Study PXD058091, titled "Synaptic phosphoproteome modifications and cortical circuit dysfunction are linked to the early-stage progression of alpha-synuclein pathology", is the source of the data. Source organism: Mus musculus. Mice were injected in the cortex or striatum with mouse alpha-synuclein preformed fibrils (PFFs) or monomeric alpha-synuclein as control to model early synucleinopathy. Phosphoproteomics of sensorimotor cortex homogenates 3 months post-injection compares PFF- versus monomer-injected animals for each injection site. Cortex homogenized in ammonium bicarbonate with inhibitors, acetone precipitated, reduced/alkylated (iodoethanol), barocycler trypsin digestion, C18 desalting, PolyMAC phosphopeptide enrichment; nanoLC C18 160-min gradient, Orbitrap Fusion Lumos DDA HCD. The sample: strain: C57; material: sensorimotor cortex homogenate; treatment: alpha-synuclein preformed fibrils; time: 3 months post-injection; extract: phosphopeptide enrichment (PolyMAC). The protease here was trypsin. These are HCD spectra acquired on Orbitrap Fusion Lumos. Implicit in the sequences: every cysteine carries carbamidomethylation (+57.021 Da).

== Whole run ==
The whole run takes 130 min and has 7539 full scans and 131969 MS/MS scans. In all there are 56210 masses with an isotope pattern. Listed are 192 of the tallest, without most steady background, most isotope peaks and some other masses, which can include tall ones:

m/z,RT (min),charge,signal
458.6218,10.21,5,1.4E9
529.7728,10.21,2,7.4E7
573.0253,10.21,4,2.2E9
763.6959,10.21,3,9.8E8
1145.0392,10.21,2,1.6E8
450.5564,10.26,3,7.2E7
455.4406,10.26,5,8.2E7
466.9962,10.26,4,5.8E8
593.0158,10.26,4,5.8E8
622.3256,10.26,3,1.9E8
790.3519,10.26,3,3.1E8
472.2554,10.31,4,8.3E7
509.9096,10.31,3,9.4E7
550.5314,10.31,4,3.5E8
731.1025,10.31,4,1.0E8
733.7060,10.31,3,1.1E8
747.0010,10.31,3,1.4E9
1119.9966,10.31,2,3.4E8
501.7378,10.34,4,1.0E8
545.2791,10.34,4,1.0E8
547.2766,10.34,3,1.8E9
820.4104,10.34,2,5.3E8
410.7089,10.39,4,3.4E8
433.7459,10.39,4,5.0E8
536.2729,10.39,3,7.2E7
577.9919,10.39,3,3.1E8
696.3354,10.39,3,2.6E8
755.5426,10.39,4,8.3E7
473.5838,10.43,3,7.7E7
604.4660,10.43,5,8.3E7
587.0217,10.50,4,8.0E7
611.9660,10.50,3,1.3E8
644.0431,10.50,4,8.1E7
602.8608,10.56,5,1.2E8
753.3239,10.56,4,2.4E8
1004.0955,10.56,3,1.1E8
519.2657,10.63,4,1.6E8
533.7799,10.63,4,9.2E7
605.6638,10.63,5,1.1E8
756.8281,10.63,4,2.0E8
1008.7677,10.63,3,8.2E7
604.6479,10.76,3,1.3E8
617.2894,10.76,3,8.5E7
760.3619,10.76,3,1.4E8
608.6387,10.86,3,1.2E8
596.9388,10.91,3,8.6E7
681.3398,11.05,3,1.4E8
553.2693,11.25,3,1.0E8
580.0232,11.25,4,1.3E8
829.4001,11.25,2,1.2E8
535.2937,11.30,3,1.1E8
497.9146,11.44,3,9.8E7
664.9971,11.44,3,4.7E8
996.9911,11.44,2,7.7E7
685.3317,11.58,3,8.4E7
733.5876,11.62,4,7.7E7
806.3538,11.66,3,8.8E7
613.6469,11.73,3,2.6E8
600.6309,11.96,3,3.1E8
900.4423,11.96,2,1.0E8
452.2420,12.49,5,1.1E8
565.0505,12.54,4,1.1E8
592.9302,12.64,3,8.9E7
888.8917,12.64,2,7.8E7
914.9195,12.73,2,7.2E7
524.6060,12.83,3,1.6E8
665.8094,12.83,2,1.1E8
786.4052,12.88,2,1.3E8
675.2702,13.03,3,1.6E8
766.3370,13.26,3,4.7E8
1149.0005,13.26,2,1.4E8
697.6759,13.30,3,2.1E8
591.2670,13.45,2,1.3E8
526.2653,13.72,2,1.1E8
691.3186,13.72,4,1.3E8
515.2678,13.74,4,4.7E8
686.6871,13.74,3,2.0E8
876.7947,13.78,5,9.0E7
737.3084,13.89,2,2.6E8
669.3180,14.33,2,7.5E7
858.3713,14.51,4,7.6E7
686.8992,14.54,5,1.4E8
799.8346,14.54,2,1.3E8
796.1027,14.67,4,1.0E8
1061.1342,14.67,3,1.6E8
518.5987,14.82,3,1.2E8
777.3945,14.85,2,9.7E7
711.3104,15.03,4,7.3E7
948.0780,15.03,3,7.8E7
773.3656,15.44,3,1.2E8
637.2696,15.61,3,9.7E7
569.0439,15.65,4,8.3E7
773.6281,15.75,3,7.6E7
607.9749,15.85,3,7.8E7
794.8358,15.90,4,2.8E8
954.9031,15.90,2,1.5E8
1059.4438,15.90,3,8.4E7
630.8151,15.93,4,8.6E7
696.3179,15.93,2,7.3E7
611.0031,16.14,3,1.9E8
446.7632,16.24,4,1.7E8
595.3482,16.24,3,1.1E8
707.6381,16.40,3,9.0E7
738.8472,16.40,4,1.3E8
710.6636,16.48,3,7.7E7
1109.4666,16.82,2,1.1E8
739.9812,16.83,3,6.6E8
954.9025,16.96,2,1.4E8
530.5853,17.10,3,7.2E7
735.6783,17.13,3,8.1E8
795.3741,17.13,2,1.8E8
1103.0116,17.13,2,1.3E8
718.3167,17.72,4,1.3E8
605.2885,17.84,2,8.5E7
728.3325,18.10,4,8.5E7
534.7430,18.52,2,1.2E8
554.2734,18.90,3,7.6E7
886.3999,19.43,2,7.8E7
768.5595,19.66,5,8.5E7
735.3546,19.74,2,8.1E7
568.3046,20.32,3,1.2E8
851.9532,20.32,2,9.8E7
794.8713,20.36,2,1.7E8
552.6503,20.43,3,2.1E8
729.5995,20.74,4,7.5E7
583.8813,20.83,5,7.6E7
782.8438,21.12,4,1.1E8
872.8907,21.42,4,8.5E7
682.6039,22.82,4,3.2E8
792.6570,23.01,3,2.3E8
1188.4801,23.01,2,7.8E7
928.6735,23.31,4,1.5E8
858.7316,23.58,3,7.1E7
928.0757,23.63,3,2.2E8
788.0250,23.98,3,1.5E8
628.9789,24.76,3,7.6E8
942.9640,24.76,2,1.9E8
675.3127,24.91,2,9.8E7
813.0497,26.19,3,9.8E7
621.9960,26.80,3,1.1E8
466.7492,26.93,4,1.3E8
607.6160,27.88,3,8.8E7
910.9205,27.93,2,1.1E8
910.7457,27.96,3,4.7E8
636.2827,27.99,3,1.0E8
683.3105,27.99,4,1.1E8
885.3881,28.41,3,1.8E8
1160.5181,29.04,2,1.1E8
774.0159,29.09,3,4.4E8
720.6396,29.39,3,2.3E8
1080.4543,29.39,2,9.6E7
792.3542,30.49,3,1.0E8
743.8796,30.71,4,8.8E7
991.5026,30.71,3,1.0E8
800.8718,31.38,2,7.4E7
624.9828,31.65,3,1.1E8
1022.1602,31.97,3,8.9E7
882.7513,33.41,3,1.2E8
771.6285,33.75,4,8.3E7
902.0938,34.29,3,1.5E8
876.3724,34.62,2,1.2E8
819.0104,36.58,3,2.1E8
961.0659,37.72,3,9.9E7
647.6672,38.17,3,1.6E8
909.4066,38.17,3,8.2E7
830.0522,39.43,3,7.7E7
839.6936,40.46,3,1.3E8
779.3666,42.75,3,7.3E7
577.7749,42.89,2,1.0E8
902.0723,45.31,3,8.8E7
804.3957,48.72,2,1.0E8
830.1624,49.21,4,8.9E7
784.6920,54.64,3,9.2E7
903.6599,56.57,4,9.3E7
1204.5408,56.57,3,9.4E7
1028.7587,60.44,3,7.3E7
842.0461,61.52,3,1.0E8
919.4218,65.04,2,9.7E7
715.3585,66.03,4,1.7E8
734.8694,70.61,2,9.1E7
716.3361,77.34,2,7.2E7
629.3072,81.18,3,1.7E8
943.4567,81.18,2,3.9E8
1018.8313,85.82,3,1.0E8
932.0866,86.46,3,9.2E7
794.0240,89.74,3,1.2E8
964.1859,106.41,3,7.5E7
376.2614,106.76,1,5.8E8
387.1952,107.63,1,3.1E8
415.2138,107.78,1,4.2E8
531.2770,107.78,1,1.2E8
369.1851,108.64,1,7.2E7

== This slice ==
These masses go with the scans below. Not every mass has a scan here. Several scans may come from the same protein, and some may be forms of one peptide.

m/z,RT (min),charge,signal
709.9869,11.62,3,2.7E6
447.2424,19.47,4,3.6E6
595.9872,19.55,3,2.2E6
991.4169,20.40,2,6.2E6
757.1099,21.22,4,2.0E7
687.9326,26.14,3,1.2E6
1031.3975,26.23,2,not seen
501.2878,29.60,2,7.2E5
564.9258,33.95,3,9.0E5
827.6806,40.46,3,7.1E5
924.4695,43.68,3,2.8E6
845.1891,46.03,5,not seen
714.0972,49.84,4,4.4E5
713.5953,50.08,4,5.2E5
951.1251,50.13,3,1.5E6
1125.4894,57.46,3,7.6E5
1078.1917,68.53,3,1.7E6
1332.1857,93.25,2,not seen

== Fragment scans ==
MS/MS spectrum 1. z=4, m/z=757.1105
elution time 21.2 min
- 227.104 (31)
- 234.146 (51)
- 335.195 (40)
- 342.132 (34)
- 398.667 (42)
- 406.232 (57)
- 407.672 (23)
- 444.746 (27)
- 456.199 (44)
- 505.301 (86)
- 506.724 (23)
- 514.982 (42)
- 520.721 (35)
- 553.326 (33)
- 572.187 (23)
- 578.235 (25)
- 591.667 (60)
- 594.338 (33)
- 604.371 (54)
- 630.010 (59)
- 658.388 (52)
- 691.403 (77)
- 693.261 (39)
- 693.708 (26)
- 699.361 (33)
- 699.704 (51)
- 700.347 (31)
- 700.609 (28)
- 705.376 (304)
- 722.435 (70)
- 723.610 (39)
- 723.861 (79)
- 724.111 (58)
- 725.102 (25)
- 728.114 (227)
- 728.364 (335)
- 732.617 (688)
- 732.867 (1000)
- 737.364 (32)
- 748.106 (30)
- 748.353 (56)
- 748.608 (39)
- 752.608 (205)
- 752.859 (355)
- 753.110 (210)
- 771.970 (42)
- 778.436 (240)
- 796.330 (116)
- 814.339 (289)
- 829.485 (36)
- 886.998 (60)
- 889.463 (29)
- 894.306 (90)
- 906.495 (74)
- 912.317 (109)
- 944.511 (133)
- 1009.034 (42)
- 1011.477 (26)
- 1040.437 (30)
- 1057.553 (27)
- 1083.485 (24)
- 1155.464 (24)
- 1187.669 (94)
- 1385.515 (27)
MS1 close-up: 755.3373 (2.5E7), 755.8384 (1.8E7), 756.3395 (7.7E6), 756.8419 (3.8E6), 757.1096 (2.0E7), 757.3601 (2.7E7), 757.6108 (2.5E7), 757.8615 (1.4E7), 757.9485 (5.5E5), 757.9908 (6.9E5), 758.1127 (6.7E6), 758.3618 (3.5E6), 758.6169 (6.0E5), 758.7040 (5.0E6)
Possible identities:
#1 ES(ph)RQESDPEDDDVKKPALQSSVVATSK - 75%
#2 ESRQES(ph)DPEDDDVKKPALQSSVVATSK - 25%
Peaks accounted for (top candidate):
internal-PE: 227.10
y2: 234.15
y3: 335.20
internal-DPE: 342.13
y4: 406.23
b7-98^2: 407.67
y9-18^2: 444.75
b8-98^2: 456.20
y5: 505.30
y15^3: 514.98
b9-98^2: 520.72
y16^3: 553.33
internal-PEDDD: 572.19
b10-98^2: 578.24
y17^3: 591.67
y12^2: 594.34
y6: 604.37
y18^3: 630.01
y13^2: 658.39
y7: 691.40
b12-98^2: 693.26
y20^3: 705.38
y14^2: 722.44
p-98^4: 732.62
p-98^4+i: 732.87
p-18^4: 752.61
p-17^4: 752.86
p-17^4+i: 753.11
y15^2: 771.97
y8: 778.44
b7-98: 814.34
y16^2: 829.49
y17^2: 887.00
y9-17: 889.46
b7-18: 894.31
y9: 906.50
b7: 912.32
y18^2: 944.51
y19^2: 1009.03
b18-98^2: 1011.48
b9-98: 1040.44
y20^2: 1057.55
b10-98: 1155.46
y12: 1187.67
b12-98: 1385.52

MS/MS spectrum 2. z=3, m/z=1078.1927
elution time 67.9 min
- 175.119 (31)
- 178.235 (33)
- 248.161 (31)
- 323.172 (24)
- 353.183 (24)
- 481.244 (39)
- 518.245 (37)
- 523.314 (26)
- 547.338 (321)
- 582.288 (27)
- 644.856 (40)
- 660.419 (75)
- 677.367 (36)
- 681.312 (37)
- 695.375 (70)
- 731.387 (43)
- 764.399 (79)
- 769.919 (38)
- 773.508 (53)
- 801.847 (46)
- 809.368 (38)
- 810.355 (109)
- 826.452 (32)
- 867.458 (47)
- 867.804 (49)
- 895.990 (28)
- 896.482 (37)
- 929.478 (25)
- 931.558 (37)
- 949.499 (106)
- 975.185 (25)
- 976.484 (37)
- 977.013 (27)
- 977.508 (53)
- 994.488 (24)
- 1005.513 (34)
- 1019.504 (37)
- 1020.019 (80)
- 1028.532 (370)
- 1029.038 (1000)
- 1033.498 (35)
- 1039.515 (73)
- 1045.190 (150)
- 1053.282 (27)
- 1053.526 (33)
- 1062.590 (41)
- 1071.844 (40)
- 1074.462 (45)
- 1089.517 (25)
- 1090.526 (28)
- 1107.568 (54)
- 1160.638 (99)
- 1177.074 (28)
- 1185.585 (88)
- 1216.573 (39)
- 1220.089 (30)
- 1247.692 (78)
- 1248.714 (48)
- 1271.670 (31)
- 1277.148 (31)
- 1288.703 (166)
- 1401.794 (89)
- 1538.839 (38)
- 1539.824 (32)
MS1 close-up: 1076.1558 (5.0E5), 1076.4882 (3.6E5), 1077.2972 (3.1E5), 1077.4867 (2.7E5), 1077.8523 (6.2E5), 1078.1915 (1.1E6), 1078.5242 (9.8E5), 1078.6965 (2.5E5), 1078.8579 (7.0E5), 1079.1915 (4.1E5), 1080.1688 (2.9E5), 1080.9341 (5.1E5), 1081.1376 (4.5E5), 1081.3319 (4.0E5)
Possible identities: unknown

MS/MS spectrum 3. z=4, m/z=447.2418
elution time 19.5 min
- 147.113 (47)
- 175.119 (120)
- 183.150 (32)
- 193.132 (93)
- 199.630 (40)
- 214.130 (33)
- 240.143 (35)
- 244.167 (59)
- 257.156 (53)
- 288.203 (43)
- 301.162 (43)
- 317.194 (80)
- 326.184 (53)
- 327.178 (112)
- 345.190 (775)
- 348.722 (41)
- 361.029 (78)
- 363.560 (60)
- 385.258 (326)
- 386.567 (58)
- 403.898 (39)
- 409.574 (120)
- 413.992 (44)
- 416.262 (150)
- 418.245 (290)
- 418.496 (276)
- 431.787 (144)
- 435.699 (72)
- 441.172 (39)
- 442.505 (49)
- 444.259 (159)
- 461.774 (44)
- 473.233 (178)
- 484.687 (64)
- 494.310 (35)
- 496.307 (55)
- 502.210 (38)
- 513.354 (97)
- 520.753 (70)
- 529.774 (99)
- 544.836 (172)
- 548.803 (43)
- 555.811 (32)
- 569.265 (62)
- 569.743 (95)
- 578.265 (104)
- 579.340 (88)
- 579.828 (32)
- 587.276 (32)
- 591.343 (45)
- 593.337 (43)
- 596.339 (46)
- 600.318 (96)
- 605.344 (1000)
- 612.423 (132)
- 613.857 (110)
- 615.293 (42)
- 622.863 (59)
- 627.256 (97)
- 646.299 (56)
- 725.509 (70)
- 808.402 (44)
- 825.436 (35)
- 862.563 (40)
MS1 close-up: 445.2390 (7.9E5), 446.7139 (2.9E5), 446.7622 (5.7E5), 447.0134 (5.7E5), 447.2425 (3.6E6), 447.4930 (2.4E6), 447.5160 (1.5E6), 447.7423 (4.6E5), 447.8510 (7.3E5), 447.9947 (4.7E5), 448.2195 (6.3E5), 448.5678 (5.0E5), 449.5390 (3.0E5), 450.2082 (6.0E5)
Possible identities:
#1 RTSVSS(ph)PEHLVKPLR - 90%
#2 RTSVS(ph)SPEHLVKPLR - 10%
Peaks accounted for (top candidate):
y1: 175.12
y3^2: 193.13
b2-18: 240.14
y2: 288.20
a3: 317.19
b3-18: 327.18
b3: 345.19
y9^3: 363.56
y3: 385.26
a4: 416.26
y7^2: 431.79
b4: 444.26
y8^2: 496.31
y4: 513.35
y9^2: 544.84
y10-98^2: 579.34
b6-98: 600.32
y5: 612.42
y11-98^2: 622.86
y6: 725.51
y7: 862.56

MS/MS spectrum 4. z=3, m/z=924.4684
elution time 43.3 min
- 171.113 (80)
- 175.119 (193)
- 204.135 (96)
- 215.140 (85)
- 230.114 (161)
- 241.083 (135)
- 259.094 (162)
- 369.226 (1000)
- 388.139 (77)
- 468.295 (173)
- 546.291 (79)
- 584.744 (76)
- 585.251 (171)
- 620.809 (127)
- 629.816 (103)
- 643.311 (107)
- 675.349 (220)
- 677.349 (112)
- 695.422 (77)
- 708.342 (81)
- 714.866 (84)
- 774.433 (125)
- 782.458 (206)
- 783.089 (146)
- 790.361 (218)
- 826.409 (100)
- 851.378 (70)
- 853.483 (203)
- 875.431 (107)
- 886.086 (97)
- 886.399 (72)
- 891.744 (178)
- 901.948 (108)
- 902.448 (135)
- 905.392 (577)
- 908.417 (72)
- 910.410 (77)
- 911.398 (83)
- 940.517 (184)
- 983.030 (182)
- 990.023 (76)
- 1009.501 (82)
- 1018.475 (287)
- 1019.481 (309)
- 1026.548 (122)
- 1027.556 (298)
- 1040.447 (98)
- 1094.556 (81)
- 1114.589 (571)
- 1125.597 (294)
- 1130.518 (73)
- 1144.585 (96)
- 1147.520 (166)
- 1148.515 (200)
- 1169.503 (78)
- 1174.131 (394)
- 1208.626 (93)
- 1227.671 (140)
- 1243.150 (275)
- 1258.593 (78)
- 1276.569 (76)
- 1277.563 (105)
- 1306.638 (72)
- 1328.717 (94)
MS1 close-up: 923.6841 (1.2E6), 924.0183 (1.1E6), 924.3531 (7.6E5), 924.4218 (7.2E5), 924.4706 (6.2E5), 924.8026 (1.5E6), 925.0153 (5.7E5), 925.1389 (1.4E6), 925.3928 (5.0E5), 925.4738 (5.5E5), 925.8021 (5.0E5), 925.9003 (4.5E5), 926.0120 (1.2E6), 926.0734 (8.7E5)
Possible identities:
#1 AVSS(ph)PPTSPRPGSAATISSSASNIVPPR - 90%
#2 AVS(ph)SPPTSPRPGSAATISSSASNIVPPR - 10%
Peaks accounted for (top candidate):
b2: 171.11
y1: 175.12
internal-TI: 215.14
internal-SAA: 230.11
y3: 369.23
y4: 468.30
y6: 695.42
y7: 782.46
y8: 853.48
y9: 940.52
y20^2: 983.03
y21^2: 1026.55
y10: 1027.56
y11: 1114.59
y23^2: 1125.60
y24^2: 1174.13
y25-98^2: 1208.63
y12: 1227.67
y13: 1328.72

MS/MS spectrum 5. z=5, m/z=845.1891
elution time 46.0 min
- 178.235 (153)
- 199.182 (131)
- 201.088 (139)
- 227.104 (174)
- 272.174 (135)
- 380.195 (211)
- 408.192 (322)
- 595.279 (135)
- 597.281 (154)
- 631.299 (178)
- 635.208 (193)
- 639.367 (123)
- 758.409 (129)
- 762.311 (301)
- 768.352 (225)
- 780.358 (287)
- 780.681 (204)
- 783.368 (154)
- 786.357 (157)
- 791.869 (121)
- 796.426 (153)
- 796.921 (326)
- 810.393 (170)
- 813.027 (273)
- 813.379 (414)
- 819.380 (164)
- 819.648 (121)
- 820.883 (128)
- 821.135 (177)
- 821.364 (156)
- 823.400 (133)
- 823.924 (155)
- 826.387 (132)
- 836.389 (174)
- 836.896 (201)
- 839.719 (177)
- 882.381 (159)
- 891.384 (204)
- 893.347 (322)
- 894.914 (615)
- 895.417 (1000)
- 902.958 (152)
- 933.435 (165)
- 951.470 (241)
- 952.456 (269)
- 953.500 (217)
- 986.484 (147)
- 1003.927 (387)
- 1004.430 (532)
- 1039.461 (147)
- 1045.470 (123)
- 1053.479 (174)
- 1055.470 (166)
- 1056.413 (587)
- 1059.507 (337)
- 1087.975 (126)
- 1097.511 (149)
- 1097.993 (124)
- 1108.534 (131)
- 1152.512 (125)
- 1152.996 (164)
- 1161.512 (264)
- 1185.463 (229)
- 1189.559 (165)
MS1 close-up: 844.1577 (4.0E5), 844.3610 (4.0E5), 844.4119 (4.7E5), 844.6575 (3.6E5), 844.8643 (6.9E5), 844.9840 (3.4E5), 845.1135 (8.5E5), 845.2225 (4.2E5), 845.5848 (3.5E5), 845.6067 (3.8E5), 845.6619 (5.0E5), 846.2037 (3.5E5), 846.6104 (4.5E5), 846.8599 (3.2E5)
Possible identities:
#1 (pyro)-QRPHESPCTLACDTSGPEVSQIPCRPQPQS(ph)PLGSQEK - 60%
#2 other - 40%
Peaks accounted for:
b7^2: 408.19
b10^2: 595.28
b5: 631.30
y7: 758.41
y15^2: 894.91
y15^2+i: 895.42
b18^2: 1003.93
b18^2+i: 1004.43
b20-18^2: 1087.98
y19^2: 1108.53
b10: 1189.56

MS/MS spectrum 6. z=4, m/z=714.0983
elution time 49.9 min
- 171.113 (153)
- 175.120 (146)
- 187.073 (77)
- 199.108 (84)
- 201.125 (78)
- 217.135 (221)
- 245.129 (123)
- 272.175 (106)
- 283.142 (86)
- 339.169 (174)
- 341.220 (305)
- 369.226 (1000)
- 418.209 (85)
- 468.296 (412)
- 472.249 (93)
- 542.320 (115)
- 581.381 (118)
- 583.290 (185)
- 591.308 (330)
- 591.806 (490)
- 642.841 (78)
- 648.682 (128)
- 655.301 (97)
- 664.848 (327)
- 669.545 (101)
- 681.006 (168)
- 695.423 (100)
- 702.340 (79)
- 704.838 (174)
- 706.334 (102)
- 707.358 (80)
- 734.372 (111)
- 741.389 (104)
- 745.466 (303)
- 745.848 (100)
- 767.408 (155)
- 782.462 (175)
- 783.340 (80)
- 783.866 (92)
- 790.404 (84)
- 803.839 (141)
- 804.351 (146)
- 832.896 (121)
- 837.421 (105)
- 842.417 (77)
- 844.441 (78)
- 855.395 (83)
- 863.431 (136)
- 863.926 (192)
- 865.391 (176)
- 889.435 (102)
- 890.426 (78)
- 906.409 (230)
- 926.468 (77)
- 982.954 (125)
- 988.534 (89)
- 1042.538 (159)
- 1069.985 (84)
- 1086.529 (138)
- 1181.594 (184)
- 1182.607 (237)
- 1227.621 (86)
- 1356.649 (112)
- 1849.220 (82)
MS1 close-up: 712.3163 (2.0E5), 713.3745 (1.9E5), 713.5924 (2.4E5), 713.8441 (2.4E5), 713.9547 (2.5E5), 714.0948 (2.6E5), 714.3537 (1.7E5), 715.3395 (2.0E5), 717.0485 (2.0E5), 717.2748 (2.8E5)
Possible identities:
#1 AVSS(ph)PPTS(ph)PRPGSAATISSSASNIVPPR with an M+2 precursor - 20%
#2 AVSS(ph)PPTSPRPGS(ph)AATISSSASNIVPPR with an M+2 precursor - 5%
#3 AVS(ph)S(ph)PPTSPRPGSAATISSSASNIVPPR with an M+2 precursor - 5%
#4 AVS(ph)SPPTS(ph)PRPGSAATISSSASNIVPPR with an M+2 precursor - 5%
#5 other - 65%
Peaks accounted for (top candidate):
b2: 171.11
y1: 175.12
y2: 272.18
y3: 369.23
y4: 468.30
y5: 581.38
y6: 695.42
y7: 782.46
b16-18^2: 803.84

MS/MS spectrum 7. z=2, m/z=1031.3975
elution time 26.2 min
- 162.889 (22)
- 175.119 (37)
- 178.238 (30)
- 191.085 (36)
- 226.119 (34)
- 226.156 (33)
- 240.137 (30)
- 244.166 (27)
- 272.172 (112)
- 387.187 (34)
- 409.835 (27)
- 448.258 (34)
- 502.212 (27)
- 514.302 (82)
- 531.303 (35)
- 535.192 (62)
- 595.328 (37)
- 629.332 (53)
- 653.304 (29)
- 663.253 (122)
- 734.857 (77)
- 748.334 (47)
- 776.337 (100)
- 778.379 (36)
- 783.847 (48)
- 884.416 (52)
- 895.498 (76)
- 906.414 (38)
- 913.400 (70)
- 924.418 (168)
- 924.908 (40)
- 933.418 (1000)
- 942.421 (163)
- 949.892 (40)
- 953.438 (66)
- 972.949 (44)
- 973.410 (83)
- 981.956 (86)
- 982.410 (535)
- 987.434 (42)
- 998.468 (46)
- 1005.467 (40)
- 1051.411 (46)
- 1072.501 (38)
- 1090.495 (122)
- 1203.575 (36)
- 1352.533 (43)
Possible identities:
#1 (pyro)-QGGGDHQIHS(ph)AS(ph)DDEIPR - 99%
Peaks accounted for:
y1: 175.12
y2: 272.17
y4: 514.30
b6: 535.19
y5: 629.33
b7: 663.25
b8: 776.34
y13-98^2: 783.85
y8-98: 884.42
b9: 913.40
p-98^2: 982.41
y9-98: 1051.41

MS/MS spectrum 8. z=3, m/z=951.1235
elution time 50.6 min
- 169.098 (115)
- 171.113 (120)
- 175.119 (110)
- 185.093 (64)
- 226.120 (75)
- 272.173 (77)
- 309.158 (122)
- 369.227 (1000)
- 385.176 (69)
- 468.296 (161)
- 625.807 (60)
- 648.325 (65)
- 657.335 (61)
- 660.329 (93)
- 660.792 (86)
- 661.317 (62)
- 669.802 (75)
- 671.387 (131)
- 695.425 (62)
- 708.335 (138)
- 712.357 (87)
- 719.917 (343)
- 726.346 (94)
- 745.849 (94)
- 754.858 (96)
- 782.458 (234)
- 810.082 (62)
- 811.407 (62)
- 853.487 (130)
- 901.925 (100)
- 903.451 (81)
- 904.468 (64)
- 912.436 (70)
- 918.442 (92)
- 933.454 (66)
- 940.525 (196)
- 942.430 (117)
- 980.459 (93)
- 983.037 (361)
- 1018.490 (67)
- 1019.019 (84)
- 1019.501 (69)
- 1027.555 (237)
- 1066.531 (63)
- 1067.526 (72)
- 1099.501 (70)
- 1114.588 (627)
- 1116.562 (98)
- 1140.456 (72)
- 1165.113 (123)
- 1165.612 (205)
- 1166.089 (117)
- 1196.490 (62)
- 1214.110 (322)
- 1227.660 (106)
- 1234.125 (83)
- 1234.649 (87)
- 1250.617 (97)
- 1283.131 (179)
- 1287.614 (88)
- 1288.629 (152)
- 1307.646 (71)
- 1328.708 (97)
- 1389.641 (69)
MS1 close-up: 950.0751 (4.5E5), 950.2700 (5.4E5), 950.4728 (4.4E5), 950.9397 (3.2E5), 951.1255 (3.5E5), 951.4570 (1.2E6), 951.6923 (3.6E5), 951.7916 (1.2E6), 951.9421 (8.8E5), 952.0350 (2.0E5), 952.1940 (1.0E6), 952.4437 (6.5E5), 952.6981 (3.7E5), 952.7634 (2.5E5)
Against scan 4, the neutral mass is about 79.97 Da heavier. Recurring here: scan 4's y7, y8, y9, y10, y11, y12, y13 and y20^2. Moved by the same mass, divided by the ion's charge: that scan's y21^2 to 1066.53, y24^2 to 1214.11.
Possible identities:
#1 AVSS(ph)PPTS(ph)PRPGSAATISSSASNIVPPR - 85%
#2 AVS(ph)SPPTS(ph)PRPGSAATISSSASNIVPPR - 10%
Peaks accounted for (top candidate):
b2: 171.11
y1: 175.12
y2: 272.17
y3: 369.23
y4: 468.30
y6: 695.43
y7: 782.46
y8: 853.49
y9: 940.53
y20^2: 983.04
y10: 1027.56
y21^2: 1066.53
y11: 1114.59
b10: 1140.46
y24-98^2: 1165.11
y24-98^2+i: 1165.61
y24^2: 1214.11
y12: 1227.66
y13: 1328.71

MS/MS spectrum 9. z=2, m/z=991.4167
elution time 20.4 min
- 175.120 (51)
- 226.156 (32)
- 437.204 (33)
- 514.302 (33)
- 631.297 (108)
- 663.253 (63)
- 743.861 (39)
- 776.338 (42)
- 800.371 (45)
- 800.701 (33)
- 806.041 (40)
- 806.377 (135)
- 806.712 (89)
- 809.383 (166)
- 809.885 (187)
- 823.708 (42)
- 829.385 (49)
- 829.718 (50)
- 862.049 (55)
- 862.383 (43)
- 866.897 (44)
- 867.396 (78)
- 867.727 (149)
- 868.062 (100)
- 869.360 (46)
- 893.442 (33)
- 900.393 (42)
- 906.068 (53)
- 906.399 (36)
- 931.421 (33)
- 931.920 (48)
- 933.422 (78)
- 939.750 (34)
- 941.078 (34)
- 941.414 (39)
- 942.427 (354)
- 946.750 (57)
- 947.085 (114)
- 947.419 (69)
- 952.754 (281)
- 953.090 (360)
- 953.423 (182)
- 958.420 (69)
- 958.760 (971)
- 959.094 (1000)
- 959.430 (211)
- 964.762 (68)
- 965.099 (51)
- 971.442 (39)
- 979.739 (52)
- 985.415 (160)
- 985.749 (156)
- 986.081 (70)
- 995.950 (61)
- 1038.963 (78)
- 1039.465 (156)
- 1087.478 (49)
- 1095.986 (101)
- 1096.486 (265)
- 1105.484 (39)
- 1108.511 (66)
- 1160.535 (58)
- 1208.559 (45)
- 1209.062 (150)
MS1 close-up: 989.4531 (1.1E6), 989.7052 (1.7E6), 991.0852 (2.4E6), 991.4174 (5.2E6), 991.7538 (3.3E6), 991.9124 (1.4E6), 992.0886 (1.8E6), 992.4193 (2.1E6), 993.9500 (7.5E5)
Compared with scan 7, this peptide measures about 79.96 Da lighter. The peaks in common include that scan's b7, b8, y1 and y4.
Possible identities:
#1 (pyro)-QGGGDHQIHS(ph)ASDDEIPR - 50%
#2 (pyro)-QGGGDHQIHSAS(ph)DDEIPR - 40%
Peaks accounted for (top candidate):
y1: 175.12
y4: 514.30
b7: 663.25
y13-98^2: 743.86
b8: 776.34
p-98^2: 942.43
y9-98: 971.44
y10-98: 1108.51

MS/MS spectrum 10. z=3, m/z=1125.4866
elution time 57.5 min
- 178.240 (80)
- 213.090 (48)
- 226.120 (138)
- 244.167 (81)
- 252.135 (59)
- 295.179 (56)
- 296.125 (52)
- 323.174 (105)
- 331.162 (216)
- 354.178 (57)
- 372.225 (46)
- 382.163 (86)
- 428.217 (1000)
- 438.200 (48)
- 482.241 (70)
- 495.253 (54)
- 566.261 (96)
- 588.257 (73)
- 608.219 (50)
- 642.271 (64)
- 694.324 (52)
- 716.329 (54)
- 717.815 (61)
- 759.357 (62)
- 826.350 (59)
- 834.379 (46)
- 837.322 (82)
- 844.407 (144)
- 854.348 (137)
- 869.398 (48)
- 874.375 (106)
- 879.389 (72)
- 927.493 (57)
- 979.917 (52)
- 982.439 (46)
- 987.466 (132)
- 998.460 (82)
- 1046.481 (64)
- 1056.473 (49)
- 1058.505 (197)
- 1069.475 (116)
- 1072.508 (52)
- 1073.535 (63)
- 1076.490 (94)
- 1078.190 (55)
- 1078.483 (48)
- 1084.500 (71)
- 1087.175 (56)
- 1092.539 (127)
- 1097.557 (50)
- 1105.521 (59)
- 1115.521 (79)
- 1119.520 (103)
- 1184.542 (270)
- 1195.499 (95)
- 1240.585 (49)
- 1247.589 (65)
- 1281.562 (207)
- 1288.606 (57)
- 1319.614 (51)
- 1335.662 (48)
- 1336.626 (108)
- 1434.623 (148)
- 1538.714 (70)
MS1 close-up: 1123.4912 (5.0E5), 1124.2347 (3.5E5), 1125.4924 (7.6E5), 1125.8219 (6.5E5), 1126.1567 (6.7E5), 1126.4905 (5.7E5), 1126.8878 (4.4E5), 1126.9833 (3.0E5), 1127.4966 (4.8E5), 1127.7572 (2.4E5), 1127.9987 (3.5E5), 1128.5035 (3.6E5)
Possible identities:
#1 MDEQRVDLAGS(ph)PEQEASGLPDPQQQCPPGAS - 80%
#2 MDEQRVDLAGSPEQEAS(ph)GLPDPQQQCPPGAS - 10%
Peaks accounted for (top candidate):
internal-PD: 213.09
internal-PQ: 226.12
internal-PPG: 252.14
internal-PPGA: 323.17
y4: 331.16
internal-PQQ: 354.18
y5: 428.22
internal-PDPQ: 438.20
internal-PQQQ: 482.24
internal-PDPQQ: 566.26
y6: 588.26
b5-18: 642.27
internal-PDPQQQ: 694.32
b6: 759.36
y8-18: 826.35
b15-98^2: 834.38
b7: 874.38
b8: 987.47
b19-98^2: 998.46
b9: 1058.51
y10: 1069.48
b10: 1115.52
b11-98: 1184.54
y12: 1281.56
y14-17: 1434.62
y15: 1538.71

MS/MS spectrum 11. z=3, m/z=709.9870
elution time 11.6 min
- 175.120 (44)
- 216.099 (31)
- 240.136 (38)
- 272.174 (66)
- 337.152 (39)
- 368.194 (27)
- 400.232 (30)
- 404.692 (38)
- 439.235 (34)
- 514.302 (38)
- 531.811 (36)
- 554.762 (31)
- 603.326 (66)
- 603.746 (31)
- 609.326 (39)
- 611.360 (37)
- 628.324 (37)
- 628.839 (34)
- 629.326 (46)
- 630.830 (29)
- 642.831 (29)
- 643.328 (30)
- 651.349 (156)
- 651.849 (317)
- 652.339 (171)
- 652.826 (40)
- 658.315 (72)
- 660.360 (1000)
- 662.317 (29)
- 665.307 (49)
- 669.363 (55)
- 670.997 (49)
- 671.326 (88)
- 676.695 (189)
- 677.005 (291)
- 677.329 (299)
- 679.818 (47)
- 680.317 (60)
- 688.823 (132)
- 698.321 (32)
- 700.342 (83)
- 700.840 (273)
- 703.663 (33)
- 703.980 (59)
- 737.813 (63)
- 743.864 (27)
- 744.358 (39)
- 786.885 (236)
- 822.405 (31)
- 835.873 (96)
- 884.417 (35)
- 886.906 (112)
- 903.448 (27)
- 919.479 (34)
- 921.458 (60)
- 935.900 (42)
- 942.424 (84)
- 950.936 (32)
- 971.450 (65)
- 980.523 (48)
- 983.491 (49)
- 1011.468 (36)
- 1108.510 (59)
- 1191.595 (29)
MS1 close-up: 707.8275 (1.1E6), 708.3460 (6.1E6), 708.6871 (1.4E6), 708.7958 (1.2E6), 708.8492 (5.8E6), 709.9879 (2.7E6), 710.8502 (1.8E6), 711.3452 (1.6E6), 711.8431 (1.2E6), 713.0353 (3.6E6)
Possible identities:
#1 KQGGGDHQIHSAS(ph)DDEIPR with an M+1 precursor - 65%
#2 KQGGGDHQIHS(ph)ASDDEIPR with an M+1 precursor - 30%
Peaks accounted for (top candidate):
y1: 175.12
b2-17: 240.14
y2: 272.17
b8^2: 404.69
y4: 514.30
y10-98^2: 554.76
y10^2: 603.75
y5: 629.33
b7: 680.32
p-17^3: 703.98
y13-98^2: 743.86
y6: 744.36
y8-98: 884.42
y17-98^2: 886.91
b9-18: 903.45
b9: 921.46
y17^2: 935.90
y18-98^2: 950.94
y9-98: 971.45
y10-98: 1108.51

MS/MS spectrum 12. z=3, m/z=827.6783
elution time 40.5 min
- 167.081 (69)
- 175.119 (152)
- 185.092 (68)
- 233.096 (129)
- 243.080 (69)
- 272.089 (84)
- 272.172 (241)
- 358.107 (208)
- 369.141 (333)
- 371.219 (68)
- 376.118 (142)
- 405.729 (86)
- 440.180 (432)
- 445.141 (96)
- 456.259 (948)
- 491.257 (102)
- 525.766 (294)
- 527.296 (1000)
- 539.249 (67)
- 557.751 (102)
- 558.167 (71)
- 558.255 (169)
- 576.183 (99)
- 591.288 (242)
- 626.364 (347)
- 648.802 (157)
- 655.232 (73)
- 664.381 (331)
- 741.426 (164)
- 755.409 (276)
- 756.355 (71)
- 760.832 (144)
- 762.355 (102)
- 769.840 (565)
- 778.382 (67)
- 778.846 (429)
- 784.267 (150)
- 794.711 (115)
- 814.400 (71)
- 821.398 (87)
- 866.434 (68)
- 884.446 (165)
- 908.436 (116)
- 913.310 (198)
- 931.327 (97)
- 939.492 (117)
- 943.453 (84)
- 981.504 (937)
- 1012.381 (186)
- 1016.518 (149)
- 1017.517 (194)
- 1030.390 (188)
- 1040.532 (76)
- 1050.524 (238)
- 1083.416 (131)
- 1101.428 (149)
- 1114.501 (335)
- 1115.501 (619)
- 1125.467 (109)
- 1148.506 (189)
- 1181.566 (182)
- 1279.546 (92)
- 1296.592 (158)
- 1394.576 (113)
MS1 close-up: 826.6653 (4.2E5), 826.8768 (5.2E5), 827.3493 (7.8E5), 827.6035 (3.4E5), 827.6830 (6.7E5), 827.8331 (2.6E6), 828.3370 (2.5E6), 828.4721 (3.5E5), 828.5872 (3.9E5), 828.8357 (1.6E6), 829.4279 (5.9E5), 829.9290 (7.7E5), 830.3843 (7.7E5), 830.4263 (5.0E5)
Possible identities:
#1 T(ph)LKESDSAEGDETES(ph)PEQLVR with an M+1 precursor - 50%
#2 TLKES(ph)DSAEGDETES(ph)PEQLVR with an M+1 precursor - 20%
#3 TLKESDS(ph)AEGDETES(ph)PEQLVR with an M+1 precursor - 15%
Peaks accounted for (top candidate):
y1: 175.12
b6-17^2: 369.14
y6^2: 371.22
y7-98^2: 405.73
b11-98^2: 558.26
y5-18: 626.36
y6: 741.43
b8-98: 814.40
y7: 908.44
y8-98: 939.49
b9-98: 943.45
y9-98: 1040.53
b11-98: 1115.50

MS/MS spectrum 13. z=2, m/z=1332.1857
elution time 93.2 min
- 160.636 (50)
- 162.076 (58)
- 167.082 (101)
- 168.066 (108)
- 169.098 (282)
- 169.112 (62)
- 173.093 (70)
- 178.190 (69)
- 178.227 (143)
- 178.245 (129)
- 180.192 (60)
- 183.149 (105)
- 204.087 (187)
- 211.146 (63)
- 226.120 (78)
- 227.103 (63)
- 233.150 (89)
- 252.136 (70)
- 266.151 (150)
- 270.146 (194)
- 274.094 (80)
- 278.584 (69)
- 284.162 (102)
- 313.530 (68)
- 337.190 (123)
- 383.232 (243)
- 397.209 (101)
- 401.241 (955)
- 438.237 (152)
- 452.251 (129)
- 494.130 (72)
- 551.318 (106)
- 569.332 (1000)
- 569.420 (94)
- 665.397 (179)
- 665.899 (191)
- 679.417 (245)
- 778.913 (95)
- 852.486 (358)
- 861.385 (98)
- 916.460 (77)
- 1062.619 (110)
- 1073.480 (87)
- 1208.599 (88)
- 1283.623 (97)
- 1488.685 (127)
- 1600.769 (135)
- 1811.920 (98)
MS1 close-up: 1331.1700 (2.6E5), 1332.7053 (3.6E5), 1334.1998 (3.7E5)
Possible identities: unassigned

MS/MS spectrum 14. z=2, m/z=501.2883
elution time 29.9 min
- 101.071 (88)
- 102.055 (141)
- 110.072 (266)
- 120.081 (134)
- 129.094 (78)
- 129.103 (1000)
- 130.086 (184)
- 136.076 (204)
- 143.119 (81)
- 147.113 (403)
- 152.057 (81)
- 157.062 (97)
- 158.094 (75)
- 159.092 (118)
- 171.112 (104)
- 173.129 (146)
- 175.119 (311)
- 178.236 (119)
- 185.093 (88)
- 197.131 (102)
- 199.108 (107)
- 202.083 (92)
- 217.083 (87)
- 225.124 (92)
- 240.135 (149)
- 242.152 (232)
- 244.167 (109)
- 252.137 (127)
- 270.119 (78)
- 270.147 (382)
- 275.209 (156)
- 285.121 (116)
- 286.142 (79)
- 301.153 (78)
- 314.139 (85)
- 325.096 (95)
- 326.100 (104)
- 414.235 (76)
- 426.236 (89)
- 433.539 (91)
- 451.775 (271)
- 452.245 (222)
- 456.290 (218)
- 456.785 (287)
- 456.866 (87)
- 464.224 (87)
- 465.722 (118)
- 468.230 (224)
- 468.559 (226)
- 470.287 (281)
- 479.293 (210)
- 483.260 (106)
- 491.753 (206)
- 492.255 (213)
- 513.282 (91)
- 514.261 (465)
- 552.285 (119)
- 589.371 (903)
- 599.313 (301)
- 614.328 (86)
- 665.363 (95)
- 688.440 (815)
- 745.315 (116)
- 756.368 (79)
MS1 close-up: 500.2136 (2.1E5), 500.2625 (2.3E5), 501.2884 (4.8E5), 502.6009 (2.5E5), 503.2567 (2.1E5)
Possible identities:
#1 SEPVSVQKK - 70%
#2 other - 30%
Peaks accounted for:
immonium Q: 101.07
immonium E: 102.06
y1-18: 129.10
y1-17: 130.09
y1: 147.11
b2: 217.08
y2: 275.21
a3: 286.14
b3: 314.14
internal-VSVQ: 414.24
y5: 589.37
b6: 599.31
y6: 688.44

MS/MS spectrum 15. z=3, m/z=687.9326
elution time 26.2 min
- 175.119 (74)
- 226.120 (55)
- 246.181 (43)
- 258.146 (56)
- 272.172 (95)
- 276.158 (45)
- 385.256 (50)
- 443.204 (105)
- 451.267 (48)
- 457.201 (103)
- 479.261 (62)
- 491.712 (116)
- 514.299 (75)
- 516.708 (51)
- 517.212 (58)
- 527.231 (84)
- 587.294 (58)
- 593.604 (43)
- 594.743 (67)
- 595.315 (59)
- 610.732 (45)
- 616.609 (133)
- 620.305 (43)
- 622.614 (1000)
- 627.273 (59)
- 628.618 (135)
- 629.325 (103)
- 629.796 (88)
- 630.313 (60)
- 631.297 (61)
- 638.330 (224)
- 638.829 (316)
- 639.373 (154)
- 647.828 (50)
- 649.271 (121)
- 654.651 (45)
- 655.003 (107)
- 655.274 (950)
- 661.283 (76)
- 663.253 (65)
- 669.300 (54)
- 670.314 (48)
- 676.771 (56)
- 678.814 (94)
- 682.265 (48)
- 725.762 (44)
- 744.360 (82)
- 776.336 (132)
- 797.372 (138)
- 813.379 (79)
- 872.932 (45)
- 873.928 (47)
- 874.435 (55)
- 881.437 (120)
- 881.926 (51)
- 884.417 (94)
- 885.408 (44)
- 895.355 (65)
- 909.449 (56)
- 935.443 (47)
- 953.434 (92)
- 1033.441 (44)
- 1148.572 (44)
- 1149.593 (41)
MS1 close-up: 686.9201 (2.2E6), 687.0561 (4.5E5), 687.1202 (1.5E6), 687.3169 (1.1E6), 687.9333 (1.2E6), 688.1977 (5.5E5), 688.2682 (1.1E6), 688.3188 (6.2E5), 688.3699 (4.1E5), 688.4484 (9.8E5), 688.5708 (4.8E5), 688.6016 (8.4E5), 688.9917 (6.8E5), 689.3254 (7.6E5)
Same neutral mass as scan 7, at another charge and at about the same time. The peaks in common include scan 7's b7, b8, y1, y2, y4 and y5.
Possible identities:
#1 (pyro)-QGGGDHQIHS(ph)AS(ph)DDEIPR - 99%
Peaks accounted for:
y1: 175.12
y2: 272.17
y3: 385.26
b9^2: 457.20
b10-98^2: 491.71
y4: 514.30
b11-98^2: 527.23
y10-98^2: 594.74
b12-98^2: 610.73
y5: 629.33
p-98^3: 655.27
b7: 663.25
b14-98^2: 725.76
y6: 744.36
b8: 776.34
y7-98: 813.38
y8-98: 884.42
b17-98^2: 895.36

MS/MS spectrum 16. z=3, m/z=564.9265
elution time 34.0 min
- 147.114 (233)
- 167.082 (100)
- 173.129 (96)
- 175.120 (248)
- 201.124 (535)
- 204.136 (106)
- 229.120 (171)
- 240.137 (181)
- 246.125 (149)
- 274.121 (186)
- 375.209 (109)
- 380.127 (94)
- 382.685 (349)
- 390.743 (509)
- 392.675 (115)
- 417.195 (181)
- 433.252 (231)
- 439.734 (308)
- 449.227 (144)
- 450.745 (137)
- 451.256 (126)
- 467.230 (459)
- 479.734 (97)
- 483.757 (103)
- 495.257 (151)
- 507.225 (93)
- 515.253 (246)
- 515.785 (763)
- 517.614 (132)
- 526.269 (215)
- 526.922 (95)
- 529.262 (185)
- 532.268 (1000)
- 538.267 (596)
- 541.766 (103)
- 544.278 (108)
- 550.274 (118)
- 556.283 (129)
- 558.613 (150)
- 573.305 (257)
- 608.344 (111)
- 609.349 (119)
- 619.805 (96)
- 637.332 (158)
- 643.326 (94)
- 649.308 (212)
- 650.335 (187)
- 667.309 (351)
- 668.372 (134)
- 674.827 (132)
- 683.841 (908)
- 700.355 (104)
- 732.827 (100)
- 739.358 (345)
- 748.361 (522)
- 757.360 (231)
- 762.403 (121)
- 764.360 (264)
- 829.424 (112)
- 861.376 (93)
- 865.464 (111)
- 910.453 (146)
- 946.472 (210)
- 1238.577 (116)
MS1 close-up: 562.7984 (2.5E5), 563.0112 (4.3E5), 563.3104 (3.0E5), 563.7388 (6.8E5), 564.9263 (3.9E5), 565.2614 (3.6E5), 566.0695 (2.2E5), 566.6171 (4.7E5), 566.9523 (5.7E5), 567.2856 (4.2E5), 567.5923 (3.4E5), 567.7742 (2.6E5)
Possible identities:
#1 VEKYEIS(ph)PEAYER - 99%
Peaks accounted for:
y1: 175.12
a2: 201.12
b2: 229.12
y6^2: 382.69
y7-98^2: 417.20
y3: 467.23
b9-98^2: 529.26
p-98^3: 532.27
y4: 538.27
y5: 667.31
y11-98^2: 683.84
y11^2: 732.83
y12-98^2: 748.36
b6: 762.40
y6: 764.36
y8-98: 946.47
y10-98: 1238.58

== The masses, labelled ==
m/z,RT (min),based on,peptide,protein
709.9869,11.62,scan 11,KQGGGDHQIHSAS(ph)DDEIPR with an M+1 precursor (site uncertain),Btbd8
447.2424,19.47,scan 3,RTSVSS(ph)PEHLVKPLR (site uncertain),Dennd1a
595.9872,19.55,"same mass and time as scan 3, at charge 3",RTSVSS(ph)PEHLVKPLR (site uncertain),Dennd1a
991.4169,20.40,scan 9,(pyro)-QGGGDHQIHS(ph)ASDDEIPR (site uncertain),Btbd8
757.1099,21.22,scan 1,ES(ph)RQESDPEDDDVKKPALQSSVVATSK (site uncertain),Pnn
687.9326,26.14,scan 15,(pyro)-QGGGDHQIHS(ph)AS(ph)DDEIPR,Btbd8
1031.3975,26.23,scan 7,(pyro)-QGGGDHQIHS(ph)AS(ph)DDEIPR,Btbd8
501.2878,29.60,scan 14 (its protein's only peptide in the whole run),SEPVSVQKK (uncertain),"Pdlim5, if the peptide is right (rests on one peptide)"
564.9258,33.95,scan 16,VEKYEIS(ph)PEAYER,Tbcb
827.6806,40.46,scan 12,T(ph)LKESDSAEGDETES(ph)PEQLVR with an M+1 precursor (site uncertain),Dennd1a
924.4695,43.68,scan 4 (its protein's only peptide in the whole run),AVSS(ph)PPTSPRPGSAATISSSASNIVPPR (site uncertain),Srp72 (rests on one peptide)
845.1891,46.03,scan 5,(pyro)-QRPHESPCTLACDTSGPEVSQIPCRPQPQS(ph)PLGSQEK (uncertain),"Btbd8, if the peptide is right"
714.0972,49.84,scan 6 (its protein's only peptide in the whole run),AVSS(ph)PPTS(ph)PRPGSAATISSSASNIVPPR with an M+2 precursor (only a guess),"Srp72, if the peptide is right (rests on one peptide)"
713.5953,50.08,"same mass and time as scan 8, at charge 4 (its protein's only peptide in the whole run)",AVSS(ph)PPTS(ph)PRPGSAATISSSASNIVPPR (site uncertain),Srp72 (rests on one peptide)
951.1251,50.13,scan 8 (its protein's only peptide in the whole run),AVSS(ph)PPTS(ph)PRPGSAATISSSASNIVPPR (site uncertain),Srp72 (rests on one peptide)
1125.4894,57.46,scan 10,MDEQRVDLAGS(ph)PEQEASGLPDPQQQCPPGAS (site uncertain),Gpsm1
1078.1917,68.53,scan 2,no label,-
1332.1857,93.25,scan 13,no label,-

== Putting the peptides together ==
- Scans 3 and 12: 2 peptides of DENN domain containing 1A (Dennd1a, A2ALU3). These scans cover residues 81-95 and 138-158 of its 277 residues.
- Scans 7, 9, 11 and 15: 2 peptides of BTB/POZ domain-containing protein 8 (Btbd8, D3YUB6). These scans cover residues 1285-1303 of its 1751 residues. Scan 5 may belong here too.